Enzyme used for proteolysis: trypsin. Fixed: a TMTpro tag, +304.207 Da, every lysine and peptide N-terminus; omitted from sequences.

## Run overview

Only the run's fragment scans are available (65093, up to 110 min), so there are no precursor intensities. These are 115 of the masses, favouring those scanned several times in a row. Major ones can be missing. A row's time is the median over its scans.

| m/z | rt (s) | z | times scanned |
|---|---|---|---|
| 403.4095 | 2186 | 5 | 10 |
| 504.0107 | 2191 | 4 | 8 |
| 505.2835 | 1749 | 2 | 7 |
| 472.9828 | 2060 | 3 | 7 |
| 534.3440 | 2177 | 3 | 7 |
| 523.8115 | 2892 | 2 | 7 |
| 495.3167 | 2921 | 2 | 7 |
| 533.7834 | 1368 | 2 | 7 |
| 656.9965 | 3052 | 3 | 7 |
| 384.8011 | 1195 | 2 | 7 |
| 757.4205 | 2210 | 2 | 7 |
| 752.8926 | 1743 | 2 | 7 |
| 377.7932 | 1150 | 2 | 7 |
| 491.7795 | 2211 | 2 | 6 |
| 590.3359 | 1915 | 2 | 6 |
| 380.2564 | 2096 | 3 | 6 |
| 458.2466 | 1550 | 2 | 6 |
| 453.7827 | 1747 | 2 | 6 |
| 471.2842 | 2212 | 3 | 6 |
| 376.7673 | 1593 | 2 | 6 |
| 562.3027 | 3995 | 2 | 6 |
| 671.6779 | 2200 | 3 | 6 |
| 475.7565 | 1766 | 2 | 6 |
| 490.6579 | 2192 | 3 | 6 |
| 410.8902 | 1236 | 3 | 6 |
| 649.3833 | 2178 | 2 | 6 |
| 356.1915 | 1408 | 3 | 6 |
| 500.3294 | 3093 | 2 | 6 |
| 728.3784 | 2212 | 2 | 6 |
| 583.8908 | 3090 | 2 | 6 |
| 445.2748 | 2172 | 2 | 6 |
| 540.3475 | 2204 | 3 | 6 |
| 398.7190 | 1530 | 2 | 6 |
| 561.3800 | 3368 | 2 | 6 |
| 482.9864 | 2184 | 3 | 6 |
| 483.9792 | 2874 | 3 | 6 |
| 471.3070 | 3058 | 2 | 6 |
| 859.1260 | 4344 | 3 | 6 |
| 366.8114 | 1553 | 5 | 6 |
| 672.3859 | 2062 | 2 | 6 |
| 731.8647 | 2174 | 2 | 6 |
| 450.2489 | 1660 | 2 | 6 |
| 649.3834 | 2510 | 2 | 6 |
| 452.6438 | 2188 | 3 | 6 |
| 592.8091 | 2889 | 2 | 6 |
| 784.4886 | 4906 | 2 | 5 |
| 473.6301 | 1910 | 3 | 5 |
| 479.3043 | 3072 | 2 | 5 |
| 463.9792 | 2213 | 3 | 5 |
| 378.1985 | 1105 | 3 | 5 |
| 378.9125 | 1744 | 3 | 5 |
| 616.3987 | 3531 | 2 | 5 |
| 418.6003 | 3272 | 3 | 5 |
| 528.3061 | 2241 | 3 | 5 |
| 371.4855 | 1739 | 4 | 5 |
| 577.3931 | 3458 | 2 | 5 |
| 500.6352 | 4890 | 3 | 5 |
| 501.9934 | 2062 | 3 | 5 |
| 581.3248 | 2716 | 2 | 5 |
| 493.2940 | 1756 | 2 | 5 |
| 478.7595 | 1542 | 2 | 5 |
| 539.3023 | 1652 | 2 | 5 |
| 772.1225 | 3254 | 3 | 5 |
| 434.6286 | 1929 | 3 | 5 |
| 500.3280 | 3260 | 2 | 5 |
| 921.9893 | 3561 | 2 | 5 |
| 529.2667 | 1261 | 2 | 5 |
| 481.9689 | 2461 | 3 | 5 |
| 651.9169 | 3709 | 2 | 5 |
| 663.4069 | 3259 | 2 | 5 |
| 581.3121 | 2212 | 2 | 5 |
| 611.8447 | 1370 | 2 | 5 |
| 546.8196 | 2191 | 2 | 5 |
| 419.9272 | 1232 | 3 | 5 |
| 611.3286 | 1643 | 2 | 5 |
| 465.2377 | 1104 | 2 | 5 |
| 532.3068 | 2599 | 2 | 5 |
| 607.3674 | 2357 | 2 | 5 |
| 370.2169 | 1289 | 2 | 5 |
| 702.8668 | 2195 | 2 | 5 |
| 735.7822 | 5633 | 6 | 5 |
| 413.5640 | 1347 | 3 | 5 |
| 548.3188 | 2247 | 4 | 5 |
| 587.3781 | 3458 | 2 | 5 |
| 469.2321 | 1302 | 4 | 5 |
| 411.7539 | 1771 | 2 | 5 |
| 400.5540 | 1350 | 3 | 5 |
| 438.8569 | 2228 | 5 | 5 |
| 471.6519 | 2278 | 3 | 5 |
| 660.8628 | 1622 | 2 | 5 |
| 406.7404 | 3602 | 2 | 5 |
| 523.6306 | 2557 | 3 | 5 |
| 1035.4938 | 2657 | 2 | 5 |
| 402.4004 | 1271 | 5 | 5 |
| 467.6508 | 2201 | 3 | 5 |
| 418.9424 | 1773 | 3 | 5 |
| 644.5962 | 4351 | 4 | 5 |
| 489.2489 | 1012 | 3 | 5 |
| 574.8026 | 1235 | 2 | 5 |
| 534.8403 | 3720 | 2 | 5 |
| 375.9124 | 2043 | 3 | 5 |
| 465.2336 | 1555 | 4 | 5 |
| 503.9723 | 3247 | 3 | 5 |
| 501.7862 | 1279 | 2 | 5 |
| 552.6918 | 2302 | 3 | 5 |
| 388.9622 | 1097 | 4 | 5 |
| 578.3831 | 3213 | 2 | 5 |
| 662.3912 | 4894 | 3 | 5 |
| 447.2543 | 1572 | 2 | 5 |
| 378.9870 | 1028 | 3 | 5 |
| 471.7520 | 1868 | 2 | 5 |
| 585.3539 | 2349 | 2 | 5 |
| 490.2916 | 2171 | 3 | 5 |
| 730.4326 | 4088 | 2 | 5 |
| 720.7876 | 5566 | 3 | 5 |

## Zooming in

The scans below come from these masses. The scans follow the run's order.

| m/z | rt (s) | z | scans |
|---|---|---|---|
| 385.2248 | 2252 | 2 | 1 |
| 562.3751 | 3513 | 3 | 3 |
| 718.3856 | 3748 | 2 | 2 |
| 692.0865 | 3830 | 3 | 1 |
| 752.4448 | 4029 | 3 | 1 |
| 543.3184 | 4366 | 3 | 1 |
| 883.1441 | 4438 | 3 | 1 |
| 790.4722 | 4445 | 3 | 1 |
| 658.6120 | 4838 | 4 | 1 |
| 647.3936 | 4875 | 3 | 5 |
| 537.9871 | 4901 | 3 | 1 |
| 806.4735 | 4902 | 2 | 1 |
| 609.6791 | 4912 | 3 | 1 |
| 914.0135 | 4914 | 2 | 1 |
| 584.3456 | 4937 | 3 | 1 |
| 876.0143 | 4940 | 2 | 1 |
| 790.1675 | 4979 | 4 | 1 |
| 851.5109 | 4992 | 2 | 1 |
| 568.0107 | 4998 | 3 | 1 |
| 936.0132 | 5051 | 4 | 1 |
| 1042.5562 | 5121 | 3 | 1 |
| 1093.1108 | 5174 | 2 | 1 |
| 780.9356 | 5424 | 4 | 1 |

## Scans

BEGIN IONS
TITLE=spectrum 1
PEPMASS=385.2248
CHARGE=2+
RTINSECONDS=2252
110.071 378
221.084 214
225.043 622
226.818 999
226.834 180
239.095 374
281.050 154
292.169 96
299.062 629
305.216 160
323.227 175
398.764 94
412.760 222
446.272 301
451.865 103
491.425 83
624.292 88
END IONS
Call: unassigned

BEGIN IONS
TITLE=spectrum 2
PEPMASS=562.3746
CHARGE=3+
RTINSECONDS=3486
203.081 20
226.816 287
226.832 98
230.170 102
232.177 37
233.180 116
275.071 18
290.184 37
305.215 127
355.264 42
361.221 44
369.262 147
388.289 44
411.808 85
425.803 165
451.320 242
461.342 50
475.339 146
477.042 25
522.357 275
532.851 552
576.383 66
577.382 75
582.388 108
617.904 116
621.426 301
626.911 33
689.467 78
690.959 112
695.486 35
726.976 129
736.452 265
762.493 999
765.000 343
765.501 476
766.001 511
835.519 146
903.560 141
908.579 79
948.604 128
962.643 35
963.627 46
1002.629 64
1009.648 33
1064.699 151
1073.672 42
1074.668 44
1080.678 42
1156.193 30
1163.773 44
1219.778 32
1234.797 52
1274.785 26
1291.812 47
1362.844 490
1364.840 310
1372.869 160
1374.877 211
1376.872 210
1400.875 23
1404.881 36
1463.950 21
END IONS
Call: KLVDVAK, probability 99%
What each peak is:
m/z 451.320: y1
m/z 522.357: y2
m/z 621.426: y3
m/z 736.452: y4
m/z 835.519: y5
m/z 948.604: y6
m/z 369.262: b1^2+
m/z 425.803: b2^2+
m/z 475.339: b3^2+
m/z 1064.699: b4
m/z 532.851: b4^2+
m/z 1163.773: b5
m/z 582.388: b5^2+
m/z 1234.797: b6
m/z 617.904: b6^2+
m/z 305.215: whole tag

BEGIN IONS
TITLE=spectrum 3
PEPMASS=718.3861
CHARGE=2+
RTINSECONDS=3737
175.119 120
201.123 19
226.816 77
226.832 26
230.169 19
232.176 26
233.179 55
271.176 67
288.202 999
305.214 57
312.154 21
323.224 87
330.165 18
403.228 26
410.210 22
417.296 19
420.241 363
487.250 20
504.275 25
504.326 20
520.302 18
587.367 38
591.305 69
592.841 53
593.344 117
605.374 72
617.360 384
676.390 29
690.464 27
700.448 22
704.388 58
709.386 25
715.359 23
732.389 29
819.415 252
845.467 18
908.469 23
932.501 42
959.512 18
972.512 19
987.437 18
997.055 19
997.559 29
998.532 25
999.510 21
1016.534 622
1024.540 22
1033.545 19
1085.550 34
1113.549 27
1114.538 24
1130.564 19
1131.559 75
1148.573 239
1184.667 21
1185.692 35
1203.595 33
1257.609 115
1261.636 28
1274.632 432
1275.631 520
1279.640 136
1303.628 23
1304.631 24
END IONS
Call: N(deam)GNIDLTDLR, probability 99%
What each peak is:
m/z 175.119: y1
m/z 288.202: y2
m/z 403.228: y3
m/z 504.275: y4
m/z 617.360: y5
m/z 732.389: y6
m/z 845.467: y7
m/z 959.512: y8
m/z 1016.534: y9
m/z 420.241: b1
m/z 591.305: b3
m/z 704.388: b4
m/z 819.415: b5
m/z 932.501: b6
m/z 1033.545: b7
m/z 1148.573: b8
m/z 271.176: y2-NH3
m/z 487.250: y4-NH3
m/z 715.359: y6-NH3
m/z 998.532: y9-H2O
m/z 999.510: y9-NH3
m/z 1130.564: b8-H2O
m/z 676.390: a4
m/z 709.386: precursor-H2O^2+
m/z 312.154: int(DLT-H2O)
m/z 330.165: int(DLT)
m/z 305.214: whole tag

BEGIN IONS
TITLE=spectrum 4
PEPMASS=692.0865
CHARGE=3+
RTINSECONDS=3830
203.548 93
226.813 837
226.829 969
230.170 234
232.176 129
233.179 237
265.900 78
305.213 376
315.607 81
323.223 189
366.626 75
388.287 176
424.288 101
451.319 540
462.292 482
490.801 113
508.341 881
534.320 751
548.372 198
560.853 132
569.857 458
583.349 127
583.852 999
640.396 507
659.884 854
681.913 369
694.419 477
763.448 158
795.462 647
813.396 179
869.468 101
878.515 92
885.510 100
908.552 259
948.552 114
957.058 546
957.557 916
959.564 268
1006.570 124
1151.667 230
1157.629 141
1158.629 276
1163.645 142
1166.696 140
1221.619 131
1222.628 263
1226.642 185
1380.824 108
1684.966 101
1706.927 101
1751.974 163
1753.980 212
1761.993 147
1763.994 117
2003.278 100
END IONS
Call: KADGSVITWGK, probability 99%
What each peak is:
m/z 451.319: y1
m/z 508.341: y2
m/z 694.419: y3
m/z 795.462: y4
m/z 908.552: y5
m/z 1151.667: y8
m/z 462.292: b3^2+
m/z 490.801: b4^2+
m/z 534.320: b5^2+
m/z 1166.696: b6
m/z 583.852: b6^2+
m/z 640.396: b7^2+
m/z 1380.824: b8
m/z 681.913: b8-H2O^2+
m/z 305.213: whole tag

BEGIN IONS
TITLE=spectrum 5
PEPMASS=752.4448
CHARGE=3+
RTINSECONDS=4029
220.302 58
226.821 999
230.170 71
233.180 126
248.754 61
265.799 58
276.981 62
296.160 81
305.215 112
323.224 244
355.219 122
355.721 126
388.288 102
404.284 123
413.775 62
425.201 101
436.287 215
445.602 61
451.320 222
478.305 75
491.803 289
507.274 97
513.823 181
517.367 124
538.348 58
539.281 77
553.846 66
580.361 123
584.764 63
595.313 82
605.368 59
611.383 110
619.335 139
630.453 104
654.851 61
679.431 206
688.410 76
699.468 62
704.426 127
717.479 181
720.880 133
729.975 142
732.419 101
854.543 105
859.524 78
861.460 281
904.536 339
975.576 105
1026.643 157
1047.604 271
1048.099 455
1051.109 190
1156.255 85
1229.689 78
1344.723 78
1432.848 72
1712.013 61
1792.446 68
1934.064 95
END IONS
Call: VLLSHQPSLAPQVEK with an M+1 precursor, probability 45%; else VLLSHQ(deam)PSLAPQVEK, probability 45%
Deamidation and a 13C precursor both add about 1 Da.
What each peak is (best match):
m/z 451.320: y1
m/z 580.361: y2
m/z 679.431: y3
m/z 904.536: y5
m/z 975.576: y6
m/z 404.284: b1
m/z 517.367: b2
m/z 630.453: b3
m/z 717.479: b4
m/z 854.543: b5
m/z 491.803: b6^2+
m/z 699.468: b4-H2O
m/z 305.215: whole tag

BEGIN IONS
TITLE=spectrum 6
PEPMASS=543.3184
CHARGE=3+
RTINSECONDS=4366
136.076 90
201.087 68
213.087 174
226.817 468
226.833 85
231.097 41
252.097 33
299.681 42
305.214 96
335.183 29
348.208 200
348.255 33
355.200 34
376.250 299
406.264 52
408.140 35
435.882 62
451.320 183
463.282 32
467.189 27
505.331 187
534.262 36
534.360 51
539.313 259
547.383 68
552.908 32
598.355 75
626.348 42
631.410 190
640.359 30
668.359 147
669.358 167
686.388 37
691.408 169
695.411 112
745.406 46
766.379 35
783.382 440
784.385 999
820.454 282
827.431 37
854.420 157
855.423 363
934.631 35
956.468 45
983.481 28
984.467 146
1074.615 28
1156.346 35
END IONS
Call: TVWEIPM(ox)K, probability 99%
What each peak is:
m/z 451.320: y1
m/z 598.355: y2
m/z 299.681: y2^2+
m/z 695.411: y3
m/z 348.208: y3^2+
m/z 406.264: b1
m/z 505.331: b2
m/z 691.408: b3
m/z 820.454: b4
m/z 534.360: y2-CH4SO
m/z 631.410: y3-CH4SO
m/z 305.214: whole tag

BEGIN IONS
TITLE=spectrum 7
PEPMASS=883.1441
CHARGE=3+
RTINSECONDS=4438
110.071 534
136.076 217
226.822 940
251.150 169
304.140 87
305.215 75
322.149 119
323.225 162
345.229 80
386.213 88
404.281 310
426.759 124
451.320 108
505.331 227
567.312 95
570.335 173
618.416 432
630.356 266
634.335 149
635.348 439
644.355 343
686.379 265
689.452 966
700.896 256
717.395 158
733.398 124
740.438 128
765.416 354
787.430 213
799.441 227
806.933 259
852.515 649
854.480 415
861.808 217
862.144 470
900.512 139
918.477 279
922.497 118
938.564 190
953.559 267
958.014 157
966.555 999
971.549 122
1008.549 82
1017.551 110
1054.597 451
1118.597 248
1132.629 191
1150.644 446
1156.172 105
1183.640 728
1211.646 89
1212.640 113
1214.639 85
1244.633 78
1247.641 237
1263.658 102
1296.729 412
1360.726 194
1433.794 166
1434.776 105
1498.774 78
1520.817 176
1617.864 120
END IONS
Call: VTLAYNPSHLETVNAVALGM(ox)AR, probability 99%
What each peak is:
m/z 634.335: y6
m/z 733.398: y7
m/z 918.477: y9
m/z 1017.551: y10
m/z 1118.597: y11
m/z 1247.641: y12
m/z 1360.726: y13
m/z 404.281: b1
m/z 505.331: b2
m/z 618.416: b3
m/z 689.452: b4
m/z 852.515: b5
m/z 966.555: b6
m/z 1150.644: b8
m/z 644.355: b9^2+
m/z 700.896: b10^2+
m/z 765.416: b11^2+
m/z 922.497: b14^2+
m/z 958.014: b15^2+
m/z 386.213: y4-CH4SO
m/z 570.335: y6-CH4SO
m/z 740.438: y8-CH4SO
m/z 854.480: y9-CH4SO
m/z 953.559: y10-CH4SO
m/z 1054.597: y11-CH4SO
m/z 1183.640: y12-CH4SO
m/z 1296.729: y13-CH4SO
m/z 1433.794: y14-CH4SO
m/z 1520.817: y15-CH4SO
m/z 1617.864: y16-CH4SO
m/z 1132.629: b8-H2O
m/z 635.348: b9-H2O^2+
m/z 806.933: b12-H2O^2+
m/z 938.564: a6
m/z 861.808: precursor-CH4SO^3+
m/z 251.150: int(HL)
m/z 304.140: int(PSH-H2O)
m/z 322.149: int(PSH)
m/z 110.071: imm(H)
m/z 136.076: imm(Y)
m/z 305.215: whole tag
m/z 862.144: precursor-CH4SO^3+ M+1

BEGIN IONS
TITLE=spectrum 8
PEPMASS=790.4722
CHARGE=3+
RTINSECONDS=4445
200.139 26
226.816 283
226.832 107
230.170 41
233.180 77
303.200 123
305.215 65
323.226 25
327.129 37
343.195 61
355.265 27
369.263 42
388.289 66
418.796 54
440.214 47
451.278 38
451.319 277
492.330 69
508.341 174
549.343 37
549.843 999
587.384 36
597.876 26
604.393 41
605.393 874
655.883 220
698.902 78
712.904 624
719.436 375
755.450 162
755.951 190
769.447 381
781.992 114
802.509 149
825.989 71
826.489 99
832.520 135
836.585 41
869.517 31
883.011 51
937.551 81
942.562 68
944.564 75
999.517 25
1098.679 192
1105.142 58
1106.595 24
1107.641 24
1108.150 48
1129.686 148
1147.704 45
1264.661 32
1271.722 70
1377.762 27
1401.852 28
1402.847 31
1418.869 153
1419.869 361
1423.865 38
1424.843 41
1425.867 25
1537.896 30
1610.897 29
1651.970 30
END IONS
Call: KVFDPDNIINPGK, probability 99%
What each peak is:
m/z 451.319: y1
m/z 508.341: y2
m/z 605.393: y3
m/z 303.200: y3^2+
m/z 719.436: y4
m/z 832.520: y5
m/z 1271.722: y9
m/z 369.263: b1^2+
m/z 836.585: b2
m/z 418.796: b2^2+
m/z 492.330: b3^2+
m/z 1098.679: b4
m/z 549.843: b4^2+
m/z 655.883: b6^2+
m/z 712.904: b7^2+
m/z 1537.896: b8
m/z 769.447: b8^2+
m/z 825.989: b9^2+
m/z 883.011: b10^2+
m/z 587.384: y3-H2O
m/z 327.129: int(PDN)
m/z 440.214: int(PDNI)
m/z 305.215: whole tag
m/z 826.489: b9^2+ M+1

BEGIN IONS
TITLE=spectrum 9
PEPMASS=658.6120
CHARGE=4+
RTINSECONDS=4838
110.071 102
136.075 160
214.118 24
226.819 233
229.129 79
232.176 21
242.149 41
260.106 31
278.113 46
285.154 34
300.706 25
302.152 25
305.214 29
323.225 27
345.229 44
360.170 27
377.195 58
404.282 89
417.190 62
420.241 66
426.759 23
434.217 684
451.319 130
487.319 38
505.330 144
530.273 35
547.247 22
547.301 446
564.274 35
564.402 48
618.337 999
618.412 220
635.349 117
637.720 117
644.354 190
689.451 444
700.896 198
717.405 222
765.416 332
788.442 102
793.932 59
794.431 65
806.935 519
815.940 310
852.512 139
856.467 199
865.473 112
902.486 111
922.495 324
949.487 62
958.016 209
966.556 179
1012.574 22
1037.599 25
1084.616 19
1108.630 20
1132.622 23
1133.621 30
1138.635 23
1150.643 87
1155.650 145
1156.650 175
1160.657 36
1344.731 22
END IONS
Compared with scan 7, the neutral mass is about 15.99 Da lighter. The peaks in common include scan 7's b5, b6, b8, b9^2+, b10^2+, b11^2+, b14^2+ and b15^2+. Moved by the same mass: scan 7's y6 to 618.337, y7 to 717.405, y9 to 902.486, y13 to 1344.731.
Call: VTLAYNPSHLETVNAVALGMAR, probability 99%
What each peak is:
m/z 377.195: y3
m/z 434.217: y4
m/z 547.301: y5
m/z 618.337: y6
m/z 717.405: y7
m/z 788.442: y8
m/z 902.486: y9
m/z 1344.731: y13
m/z 404.282: b1
m/z 505.330: b2
m/z 618.412: b3
m/z 689.451: b4
m/z 852.512: b5
m/z 966.556: b6
m/z 1150.643: b8
m/z 644.354: b9^2+
m/z 700.896: b10^2+
m/z 765.416: b11^2+
m/z 815.940: b12^2+
m/z 865.473: b13^2+
m/z 922.495: b14^2+
m/z 958.016: b15^2+
m/z 229.129: y2-NH3
m/z 360.170: y3-NH3
m/z 417.190: y4-NH3
m/z 530.273: y5-NH3
m/z 487.319: b2-H2O
m/z 1132.622: b8-H2O
m/z 1133.621: b8-NH3
m/z 635.349: b9-H2O^2+
m/z 806.935: b12-H2O^2+
m/z 856.467: b13-H2O^2+
m/z 214.118: int(VN)
m/z 242.149: int(AVA)
m/z 260.106: int(GMA)
m/z 278.113: int(YN)
m/z 285.154: int(VNA)
m/z 302.152: int(LGM)
m/z 564.274: int(PSHLE)
m/z 110.071: imm(H)
m/z 136.075: imm(Y)
m/z 305.214: whole tag

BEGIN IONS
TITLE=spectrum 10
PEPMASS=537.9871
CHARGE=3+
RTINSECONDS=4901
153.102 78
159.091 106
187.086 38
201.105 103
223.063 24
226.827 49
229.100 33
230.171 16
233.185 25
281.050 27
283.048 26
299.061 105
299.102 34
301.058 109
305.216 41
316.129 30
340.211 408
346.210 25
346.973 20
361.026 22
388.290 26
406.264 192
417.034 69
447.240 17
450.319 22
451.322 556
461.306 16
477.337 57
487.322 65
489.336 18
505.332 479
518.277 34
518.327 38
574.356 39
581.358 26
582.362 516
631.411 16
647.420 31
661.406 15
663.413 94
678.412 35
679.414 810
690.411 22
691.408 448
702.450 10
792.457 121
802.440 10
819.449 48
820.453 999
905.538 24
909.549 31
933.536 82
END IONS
Against scan 6, the neutral mass is about 15.99 Da lighter. Recurring here: scan 6's b1, b2, b3, b4 and y1. Shifted by that mass, divided by the ion's charge: that scan's y2 to 582.362, y3 to 679.414, y3^2+ to 340.211.
Call: TVWEIPMK, probability 99%
What each peak is:
m/z 451.322: y1
m/z 582.362: y2
m/z 679.414: y3
m/z 340.211: y3^2+
m/z 406.264: b1
m/z 505.332: b2
m/z 691.408: b3
m/z 820.453: b4
m/z 933.536: b5
m/z 661.406: y3-H2O
m/z 487.322: b2-H2O
m/z 802.440: b4-H2O
m/z 477.337: a2
m/z 663.413: a3
m/z 792.457: a4
m/z 905.538: a5
m/z 201.105: int(PM-CO)
m/z 229.100: int(PM)
m/z 316.129: int(WE)
m/z 159.091: imm(W)
m/z 305.216: whole tag

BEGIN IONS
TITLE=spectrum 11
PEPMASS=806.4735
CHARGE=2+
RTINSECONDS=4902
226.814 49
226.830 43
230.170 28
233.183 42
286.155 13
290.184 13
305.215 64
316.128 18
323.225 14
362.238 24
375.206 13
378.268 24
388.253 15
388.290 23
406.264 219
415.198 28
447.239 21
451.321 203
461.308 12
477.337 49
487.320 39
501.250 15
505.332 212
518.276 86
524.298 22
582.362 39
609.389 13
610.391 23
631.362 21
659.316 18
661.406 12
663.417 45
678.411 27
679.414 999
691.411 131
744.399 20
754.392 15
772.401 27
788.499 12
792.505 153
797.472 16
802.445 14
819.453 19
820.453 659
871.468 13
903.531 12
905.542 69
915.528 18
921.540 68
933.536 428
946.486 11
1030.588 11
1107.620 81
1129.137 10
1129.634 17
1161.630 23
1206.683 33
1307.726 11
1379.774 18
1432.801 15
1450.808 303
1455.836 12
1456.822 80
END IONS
The same neutral mass as scan 10, in a different charge state and at about the same time. The peaks in common include that scan's b1, b2, b3, b4, b5, y1, y2 and y3.
Call: TVWEIPMK, probability 99%
What each peak is:
m/z 451.321: y1
m/z 582.362: y2
m/z 679.414: y3
m/z 792.505: y4
m/z 921.540: y5
m/z 1107.620: y6
m/z 1206.683: y7
m/z 406.264: b1
m/z 505.332: b2
m/z 691.411: b3
m/z 820.453: b4
m/z 933.536: b5
m/z 1030.588: b6
m/z 1161.630: b7
m/z 661.406: y3-H2O
m/z 903.531: y5-H2O
m/z 487.320: b2-H2O
m/z 802.445: b4-H2O
m/z 915.528: b5-H2O
m/z 378.268: a1
m/z 477.337: a2
m/z 663.417: a3
m/z 905.542: a5
m/z 797.472: precursor-H2O^2+
m/z 286.155: int(VW)
m/z 316.128: int(WE)
m/z 415.198: int(VWE)
m/z 305.215: whole tag

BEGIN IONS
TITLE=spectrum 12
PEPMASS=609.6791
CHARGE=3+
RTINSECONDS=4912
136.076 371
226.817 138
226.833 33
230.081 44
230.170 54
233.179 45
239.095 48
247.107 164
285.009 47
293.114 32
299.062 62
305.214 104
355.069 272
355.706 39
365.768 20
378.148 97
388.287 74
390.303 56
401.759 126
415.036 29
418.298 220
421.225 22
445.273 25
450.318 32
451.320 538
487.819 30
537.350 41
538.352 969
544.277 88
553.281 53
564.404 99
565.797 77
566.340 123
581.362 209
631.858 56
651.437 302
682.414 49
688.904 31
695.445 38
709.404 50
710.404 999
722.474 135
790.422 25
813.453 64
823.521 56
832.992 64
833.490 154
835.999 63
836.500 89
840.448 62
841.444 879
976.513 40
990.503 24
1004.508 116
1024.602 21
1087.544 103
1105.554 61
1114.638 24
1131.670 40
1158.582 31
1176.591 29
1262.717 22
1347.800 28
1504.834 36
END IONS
Call: IYEMYTAISK, probability 99%
What each peak is:
m/z 451.320: y1
m/z 538.352: y2
m/z 651.437: y3
m/z 722.474: y4
m/z 823.521: y5
m/z 418.298: b1
m/z 581.362: b2
m/z 710.404: b3
m/z 841.444: b4
m/z 1004.508: b5
m/z 1105.554: b6
m/z 1176.591: b7
m/z 1087.544: b6-H2O
m/z 1158.582: b7-H2O
m/z 390.303: a1
m/z 682.414: a3
m/z 813.453: a4
m/z 976.513: a5
m/z 293.114: int(YE)
m/z 136.076: imm(Y)
m/z 305.214: whole tag
Looks chimeric with: RIIDSLEMLK, 3+, precursor 609.37. Ions: y2 564.404, y3 695.445, y6 1024.602, b7 1131.670, b8 1262.717

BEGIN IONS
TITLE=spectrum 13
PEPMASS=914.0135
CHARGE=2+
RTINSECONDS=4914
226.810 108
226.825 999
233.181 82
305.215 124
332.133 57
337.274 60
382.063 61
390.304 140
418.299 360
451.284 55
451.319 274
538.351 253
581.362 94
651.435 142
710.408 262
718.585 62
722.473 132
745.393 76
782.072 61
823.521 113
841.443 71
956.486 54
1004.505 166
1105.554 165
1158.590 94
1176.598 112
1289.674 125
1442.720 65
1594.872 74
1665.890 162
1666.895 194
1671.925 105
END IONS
The same neutral mass as scan 12, in a different charge state and at about the same time. Recurring here: that scan's b5, b6, b7, y1, y2, y3, y4 and y5.
Call: IYEMYTAISK, probability 99%
What each peak is:
m/z 451.319: y1
m/z 538.351: y2
m/z 651.435: y3
m/z 722.473: y4
m/z 823.521: y5
m/z 418.299: b1
m/z 581.362: b2
m/z 710.408: b3
m/z 841.443: b4
m/z 1004.505: b5
m/z 1105.554: b6
m/z 1176.598: b7
m/z 1289.674: b8
m/z 1158.590: b7-H2O
m/z 390.304: a1
m/z 305.215: whole tag

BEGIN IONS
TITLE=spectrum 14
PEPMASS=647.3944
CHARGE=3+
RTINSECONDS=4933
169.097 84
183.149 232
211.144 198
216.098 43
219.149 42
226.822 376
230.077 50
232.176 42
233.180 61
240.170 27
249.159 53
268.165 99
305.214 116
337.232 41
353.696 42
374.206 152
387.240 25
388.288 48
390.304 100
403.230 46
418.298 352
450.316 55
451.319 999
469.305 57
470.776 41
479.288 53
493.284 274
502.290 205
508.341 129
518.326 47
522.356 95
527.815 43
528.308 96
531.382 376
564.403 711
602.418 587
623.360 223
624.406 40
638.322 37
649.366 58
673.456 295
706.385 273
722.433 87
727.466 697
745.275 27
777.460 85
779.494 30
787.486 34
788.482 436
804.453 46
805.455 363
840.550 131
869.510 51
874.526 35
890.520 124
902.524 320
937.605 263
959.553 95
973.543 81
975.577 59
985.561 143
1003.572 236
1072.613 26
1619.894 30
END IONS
Call: ILAADNTPLYIK, probability 99%
What each peak is:
m/z 451.319: y1
m/z 564.403: y2
m/z 727.466: y3
m/z 840.550: y4
m/z 937.605: y5
m/z 469.305: y5^2+
m/z 418.298: b1
m/z 531.382: b2
m/z 602.418: b3
m/z 673.456: b4
m/z 788.482: b5
m/z 902.524: b6
m/z 1003.572: b7
m/z 985.561: b7-H2O
m/z 390.304: a1
m/z 874.526: a6
m/z 975.577: a7
m/z 183.149: int(PL-CO)
m/z 211.144: int(PL)
m/z 216.098: int(NT)
m/z 230.077: int(DN)
m/z 374.206: int(PLY)
m/z 305.214: whole tag

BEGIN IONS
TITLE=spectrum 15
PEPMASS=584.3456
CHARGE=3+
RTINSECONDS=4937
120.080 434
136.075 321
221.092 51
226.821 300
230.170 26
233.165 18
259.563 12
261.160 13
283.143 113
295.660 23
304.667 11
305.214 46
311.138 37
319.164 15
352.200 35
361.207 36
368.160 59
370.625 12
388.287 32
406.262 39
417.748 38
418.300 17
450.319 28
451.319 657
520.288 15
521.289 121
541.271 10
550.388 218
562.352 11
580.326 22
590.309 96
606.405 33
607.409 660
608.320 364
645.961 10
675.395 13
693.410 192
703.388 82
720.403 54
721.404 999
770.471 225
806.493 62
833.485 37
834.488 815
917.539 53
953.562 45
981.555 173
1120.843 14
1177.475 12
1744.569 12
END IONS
Call: TDSLLFYGVK, probability 99%
What each peak is:
m/z 451.319: y1
m/z 550.388: y2
m/z 607.409: y3
m/z 770.471: y4
m/z 917.539: y5
m/z 406.262: b1
m/z 521.289: b2
m/z 608.320: b3
m/z 721.404: b4
m/z 834.488: b5
m/z 981.555: b6
m/z 590.309: b3-H2O
m/z 703.388: b4-H2O
m/z 580.326: a3
m/z 693.410: a4
m/z 806.493: a5
m/z 953.562: a6
m/z 221.092: int(YG)
m/z 233.165: int(LF-CO)
m/z 261.160: int(LF)
m/z 283.143: int(FY-CO)
m/z 311.138: int(FY)
m/z 368.160: int(FYG)
m/z 120.080: imm(F)
m/z 136.075: imm(Y)
m/z 305.214: whole tag

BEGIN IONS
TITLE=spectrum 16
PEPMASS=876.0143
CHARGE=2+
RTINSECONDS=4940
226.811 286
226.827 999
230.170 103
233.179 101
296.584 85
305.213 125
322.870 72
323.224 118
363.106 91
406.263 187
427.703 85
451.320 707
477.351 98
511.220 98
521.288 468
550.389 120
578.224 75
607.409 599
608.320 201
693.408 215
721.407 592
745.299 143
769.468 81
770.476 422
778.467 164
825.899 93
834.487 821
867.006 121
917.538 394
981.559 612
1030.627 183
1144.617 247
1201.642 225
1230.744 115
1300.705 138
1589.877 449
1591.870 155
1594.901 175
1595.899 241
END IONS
The same neutral mass as scan 15, in a different charge state and at about the same time. Recurring here: that scan's b4, b5, b6, y1, y2, y3, y4 and y5.
Call: TDSLLFYGVK, probability 99%
What each peak is:
m/z 451.320: y1
m/z 550.389: y2
m/z 607.409: y3
m/z 770.476: y4
m/z 917.538: y5
m/z 1030.627: y6
m/z 1230.744: y8
m/z 406.263: b1
m/z 521.288: b2
m/z 608.320: b3
m/z 721.407: b4
m/z 834.487: b5
m/z 981.559: b6
m/z 1144.617: b7
m/z 1201.642: b8
m/z 1300.705: b9
m/z 693.408: a4
m/z 867.006: precursor-H2O^2+
m/z 305.213: whole tag

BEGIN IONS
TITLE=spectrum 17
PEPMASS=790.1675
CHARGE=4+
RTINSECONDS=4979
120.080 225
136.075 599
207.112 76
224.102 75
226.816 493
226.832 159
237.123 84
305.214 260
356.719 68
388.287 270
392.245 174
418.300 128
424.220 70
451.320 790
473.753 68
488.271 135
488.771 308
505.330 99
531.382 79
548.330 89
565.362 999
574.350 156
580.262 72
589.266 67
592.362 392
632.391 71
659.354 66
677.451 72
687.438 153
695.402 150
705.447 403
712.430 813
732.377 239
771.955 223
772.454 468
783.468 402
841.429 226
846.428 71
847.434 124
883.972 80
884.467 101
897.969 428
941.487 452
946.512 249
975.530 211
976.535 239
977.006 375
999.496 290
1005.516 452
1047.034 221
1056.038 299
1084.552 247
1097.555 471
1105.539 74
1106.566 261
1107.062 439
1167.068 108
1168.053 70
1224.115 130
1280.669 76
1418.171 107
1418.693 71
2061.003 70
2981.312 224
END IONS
Call: SISIPDQDRFW(diox)LSAGTTYAFNK, probability 80%
What each peak is:
m/z 451.320: y1
m/z 565.362: y2
m/z 712.430: y3
m/z 356.719: y3^2+
m/z 783.468: y4
m/z 392.245: b1
m/z 505.330: b2
m/z 592.362: b3
m/z 705.447: b4
m/z 841.429: b11^2+
m/z 897.969: b12^2+
m/z 941.487: b13^2+
m/z 977.006: b14^2+
m/z 1005.516: b15^2+
m/z 1056.038: b16^2+
m/z 1106.566: b17^2+
m/z 548.330: y2-NH3
m/z 695.402: y3-NH3
m/z 574.350: b3-H2O
m/z 687.438: b4-H2O
m/z 1047.034: b16-H2O^2+
m/z 1097.555: b17-H2O^2+
m/z 677.451: a4
m/z 120.080: imm(F)
m/z 136.075: imm(Y)
m/z 305.214: whole tag
m/z 1107.062: b17^2+ M+1

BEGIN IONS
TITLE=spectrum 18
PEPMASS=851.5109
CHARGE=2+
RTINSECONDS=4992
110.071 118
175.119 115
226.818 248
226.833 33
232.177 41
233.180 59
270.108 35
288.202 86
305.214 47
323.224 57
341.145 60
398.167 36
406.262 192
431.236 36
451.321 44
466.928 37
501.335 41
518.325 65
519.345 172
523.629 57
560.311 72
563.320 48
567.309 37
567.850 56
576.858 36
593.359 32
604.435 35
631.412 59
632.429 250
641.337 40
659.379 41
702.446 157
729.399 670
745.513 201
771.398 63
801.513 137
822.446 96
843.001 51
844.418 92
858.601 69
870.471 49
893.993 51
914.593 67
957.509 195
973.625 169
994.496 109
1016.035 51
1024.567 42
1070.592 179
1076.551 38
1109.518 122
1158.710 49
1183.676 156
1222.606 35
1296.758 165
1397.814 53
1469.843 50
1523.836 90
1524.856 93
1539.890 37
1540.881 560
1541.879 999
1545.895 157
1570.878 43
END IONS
Call: TLLIIDANLGQAR, probability 99%
What each peak is:
m/z 175.119: y1
m/z 431.236: y4
m/z 729.399: y7
m/z 844.418: y8
m/z 957.509: y9
m/z 1070.592: y10
m/z 1183.676: y11
m/z 1296.758: y12
m/z 406.262: b1
m/z 519.345: b2
m/z 632.429: b3
m/z 745.513: b4
m/z 858.601: b5
m/z 973.625: b6
m/z 1158.710: b8
m/z 641.337: y6-NH3
m/z 501.335: b2-H2O
m/z 604.435: a3
m/z 843.001: precursor-NH3^2+
m/z 305.214: whole tag

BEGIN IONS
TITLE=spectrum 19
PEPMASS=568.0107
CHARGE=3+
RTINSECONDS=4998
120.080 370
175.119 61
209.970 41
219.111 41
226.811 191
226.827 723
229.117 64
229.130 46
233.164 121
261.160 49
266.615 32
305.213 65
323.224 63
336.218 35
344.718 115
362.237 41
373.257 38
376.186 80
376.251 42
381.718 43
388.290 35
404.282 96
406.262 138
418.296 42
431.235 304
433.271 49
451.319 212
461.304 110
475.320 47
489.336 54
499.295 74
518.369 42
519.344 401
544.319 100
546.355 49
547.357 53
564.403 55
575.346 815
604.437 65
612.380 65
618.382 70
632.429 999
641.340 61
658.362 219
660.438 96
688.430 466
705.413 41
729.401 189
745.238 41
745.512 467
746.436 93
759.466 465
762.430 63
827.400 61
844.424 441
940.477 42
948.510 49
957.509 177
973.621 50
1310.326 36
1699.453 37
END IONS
Same neutral mass as scan 18, at another charge and at about the same time. Recurring here: that scan's b3, b4, b6, y1, y4, y7, y8 and y9.
Call: TLLIIDANLGQAR, probability 99%
What each peak is:
m/z 175.119: y1
m/z 431.235: y4
m/z 544.319: y5
m/z 658.362: y6
m/z 729.401: y7
m/z 844.424: y8
m/z 957.509: y9
m/z 406.262: b1
m/z 519.344: b2
m/z 632.429: b3
m/z 745.512: b4
m/z 973.621: b6
m/z 229.130: y2-NH3
m/z 641.340: y6-NH3
m/z 827.400: y8-NH3
m/z 940.477: y9-NH3
m/z 604.437: a3
m/z 229.117: int(ID)
m/z 305.213: whole tag

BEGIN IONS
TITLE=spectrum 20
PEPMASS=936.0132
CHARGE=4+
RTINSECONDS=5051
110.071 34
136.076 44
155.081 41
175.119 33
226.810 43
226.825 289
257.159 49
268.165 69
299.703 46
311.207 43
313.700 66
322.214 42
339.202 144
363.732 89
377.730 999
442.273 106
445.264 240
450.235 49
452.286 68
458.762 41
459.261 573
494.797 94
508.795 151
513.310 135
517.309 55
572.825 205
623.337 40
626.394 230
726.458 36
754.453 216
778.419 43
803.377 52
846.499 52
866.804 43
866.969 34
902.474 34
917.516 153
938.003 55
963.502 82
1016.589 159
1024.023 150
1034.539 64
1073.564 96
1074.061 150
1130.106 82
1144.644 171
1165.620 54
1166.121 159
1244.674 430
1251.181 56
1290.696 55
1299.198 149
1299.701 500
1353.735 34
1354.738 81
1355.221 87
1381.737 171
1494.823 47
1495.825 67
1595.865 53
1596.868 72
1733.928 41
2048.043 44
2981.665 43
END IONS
Call: HALQYVQPGLALVGDAAHTIHPLAGQGVNLGYR, probability 99%
What each peak is:
m/z 175.119: y1
m/z 778.419: y7
m/z 963.502: y9
m/z 1034.539: y10
m/z 1244.674: y12
m/z 1381.737: y13
m/z 1494.823: y14
m/z 1595.865: y15
m/z 866.969: y16^2+
m/z 938.003: y18^2+
m/z 1024.023: y20^2+
m/z 1073.564: y21^2+
m/z 1130.106: y22^2+
m/z 1165.620: y23^2+
m/z 1299.198: y26^2+
m/z 442.273: b1
m/z 513.310: b2
m/z 257.159: b2^2+
m/z 626.394: b3
m/z 313.700: b3^2+
m/z 754.453: b4
m/z 377.730: b4^2+
m/z 917.516: b5
m/z 459.261: b5^2+
m/z 1016.589: b6
m/z 508.795: b6^2+
m/z 1144.644: b7
m/z 572.825: b7^2+
m/z 1290.696: y26-NH3^2+
m/z 726.458: a4
m/z 155.081: int(PG)
m/z 268.165: int(PGL)
m/z 339.202: int(PGLA)
m/z 452.286: int(PGLAL)
m/z 110.071: imm(H)
m/z 136.076: imm(Y)
m/z 1074.061: y21^2+ M+1
m/z 1495.825: y14 M+1
m/z 1596.868: y15 M+1

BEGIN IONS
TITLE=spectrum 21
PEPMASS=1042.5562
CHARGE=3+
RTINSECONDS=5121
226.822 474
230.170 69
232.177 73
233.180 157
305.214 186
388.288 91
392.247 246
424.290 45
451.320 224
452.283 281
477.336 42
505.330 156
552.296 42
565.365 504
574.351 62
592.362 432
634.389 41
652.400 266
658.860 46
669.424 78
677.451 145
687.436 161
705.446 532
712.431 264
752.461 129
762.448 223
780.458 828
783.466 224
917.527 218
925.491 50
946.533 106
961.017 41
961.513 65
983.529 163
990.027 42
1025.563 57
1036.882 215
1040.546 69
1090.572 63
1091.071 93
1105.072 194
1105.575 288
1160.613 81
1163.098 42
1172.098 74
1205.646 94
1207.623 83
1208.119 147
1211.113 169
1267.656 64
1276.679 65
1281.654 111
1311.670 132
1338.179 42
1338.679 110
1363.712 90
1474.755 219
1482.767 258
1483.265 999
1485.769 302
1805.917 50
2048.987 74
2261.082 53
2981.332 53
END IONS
Call: SISIPDQDRFWLSAGTTYAFNK, probability 99%
What each peak is:
m/z 451.320: y1
m/z 565.365: y2
m/z 712.431: y3
m/z 783.466: y4
m/z 946.533: y5
m/z 1205.646: y8
m/z 1276.679: y9
m/z 1363.712: y10
m/z 983.529: y14^2+
m/z 1105.072: y16^2+
m/z 1211.113: y18^2+
m/z 1267.656: y19^2+
m/z 392.247: b1
m/z 505.330: b2
m/z 592.362: b3
m/z 705.446: b4
m/z 917.527: b6
m/z 1160.613: b8
m/z 658.860: b9^2+
m/z 925.491: b13^2+
m/z 961.017: b14^2+
m/z 1090.572: b17^2+
m/z 1172.098: b18^2+
m/z 1207.623: b19^2+
m/z 1338.179: b21^2+
m/z 574.351: b3-H2O
m/z 687.436: b4-H2O
m/z 1163.098: b18-H2O^2+
m/z 477.336: a2
m/z 677.451: a4
m/z 1036.882: precursor-NH3^3+
m/z 305.214: whole tag
m/z 961.513: b14^2+ M+1
m/z 1091.071: b17^2+ M+1
m/z 1105.575: y16^2+ M+1
m/z 1208.119: b19^2+ M+1
m/z 1338.679: b21^2+ M+1

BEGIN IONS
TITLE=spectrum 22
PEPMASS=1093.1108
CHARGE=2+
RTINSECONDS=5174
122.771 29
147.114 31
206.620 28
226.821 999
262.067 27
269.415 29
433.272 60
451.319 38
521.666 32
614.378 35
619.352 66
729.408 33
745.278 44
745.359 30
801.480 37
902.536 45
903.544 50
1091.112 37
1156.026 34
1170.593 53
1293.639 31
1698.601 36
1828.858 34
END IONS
Call: QWILGLPGDATDYK, probability 99%
What each peak is:
m/z 451.319: y1
m/z 614.378: y2
m/z 729.408: y3
m/z 1170.593: y8
m/z 433.272: b1
m/z 619.352: b2
m/z 902.536: b5
m/z 903.544: b5 M+1

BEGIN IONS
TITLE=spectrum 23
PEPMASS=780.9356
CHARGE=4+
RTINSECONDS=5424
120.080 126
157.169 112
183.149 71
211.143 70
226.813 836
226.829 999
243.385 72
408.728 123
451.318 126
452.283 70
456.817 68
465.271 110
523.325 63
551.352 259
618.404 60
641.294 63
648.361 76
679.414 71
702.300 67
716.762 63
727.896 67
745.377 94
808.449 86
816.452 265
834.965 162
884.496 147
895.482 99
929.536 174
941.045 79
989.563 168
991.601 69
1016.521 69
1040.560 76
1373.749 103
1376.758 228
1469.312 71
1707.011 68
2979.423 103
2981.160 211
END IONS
Call: FVQESFTPLVITENFTQLKDR, probability 99%
What each peak is:
m/z 727.896: y9^2+
m/z 834.965: y11^2+
m/z 884.496: y12^2+
m/z 941.045: y13^2+
m/z 989.563: y14^2+
m/z 452.283: b1
m/z 551.352: b2
m/z 679.414: b3
m/z 808.449: b4
m/z 895.482: b5
m/z 120.080: imm(F)

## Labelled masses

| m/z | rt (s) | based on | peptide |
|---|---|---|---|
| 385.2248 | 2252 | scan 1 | unlabelled |
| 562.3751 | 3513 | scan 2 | KLVDVAK |
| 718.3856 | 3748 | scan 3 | N(deam)GNIDLTDLR |
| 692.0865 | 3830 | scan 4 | KADGSVITWGK |
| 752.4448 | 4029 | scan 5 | VLLSHQPSLAPQVEK with an M+1 precursor (uncertain) |
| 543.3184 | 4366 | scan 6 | TVWEIPM(ox)K |
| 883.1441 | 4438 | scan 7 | VTLAYNPSHLETVNAVALGM(ox)AR |
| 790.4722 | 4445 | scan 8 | KVFDPDNIINPGK |
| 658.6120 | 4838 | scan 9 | VTLAYNPSHLETVNAVALGMAR |
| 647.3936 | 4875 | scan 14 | ILAADNTPLYIK |
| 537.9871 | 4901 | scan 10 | TVWEIPMK |
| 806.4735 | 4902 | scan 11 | TVWEIPMK |
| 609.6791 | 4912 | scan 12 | IYEMYTAISK |
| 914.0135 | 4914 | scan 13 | IYEMYTAISK |
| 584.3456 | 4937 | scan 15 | TDSLLFYGVK |
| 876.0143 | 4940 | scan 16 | TDSLLFYGVK |
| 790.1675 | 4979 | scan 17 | SISIPDQDRFW(diox)LSAGTTYAFNK (uncertain) |
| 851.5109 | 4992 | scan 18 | TLLIIDANLGQAR |
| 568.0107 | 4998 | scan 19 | TLLIIDANLGQAR |
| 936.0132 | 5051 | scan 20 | HALQYVQPGLALVGDAAHTIHPLAGQGVNLGYR |
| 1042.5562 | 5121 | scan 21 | SISIPDQDRFWLSAGTTYAFNK |
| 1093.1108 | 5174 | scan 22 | QWILGLPGDATDYK |
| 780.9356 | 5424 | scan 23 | FVQESFTPLVITENFTQLKDR |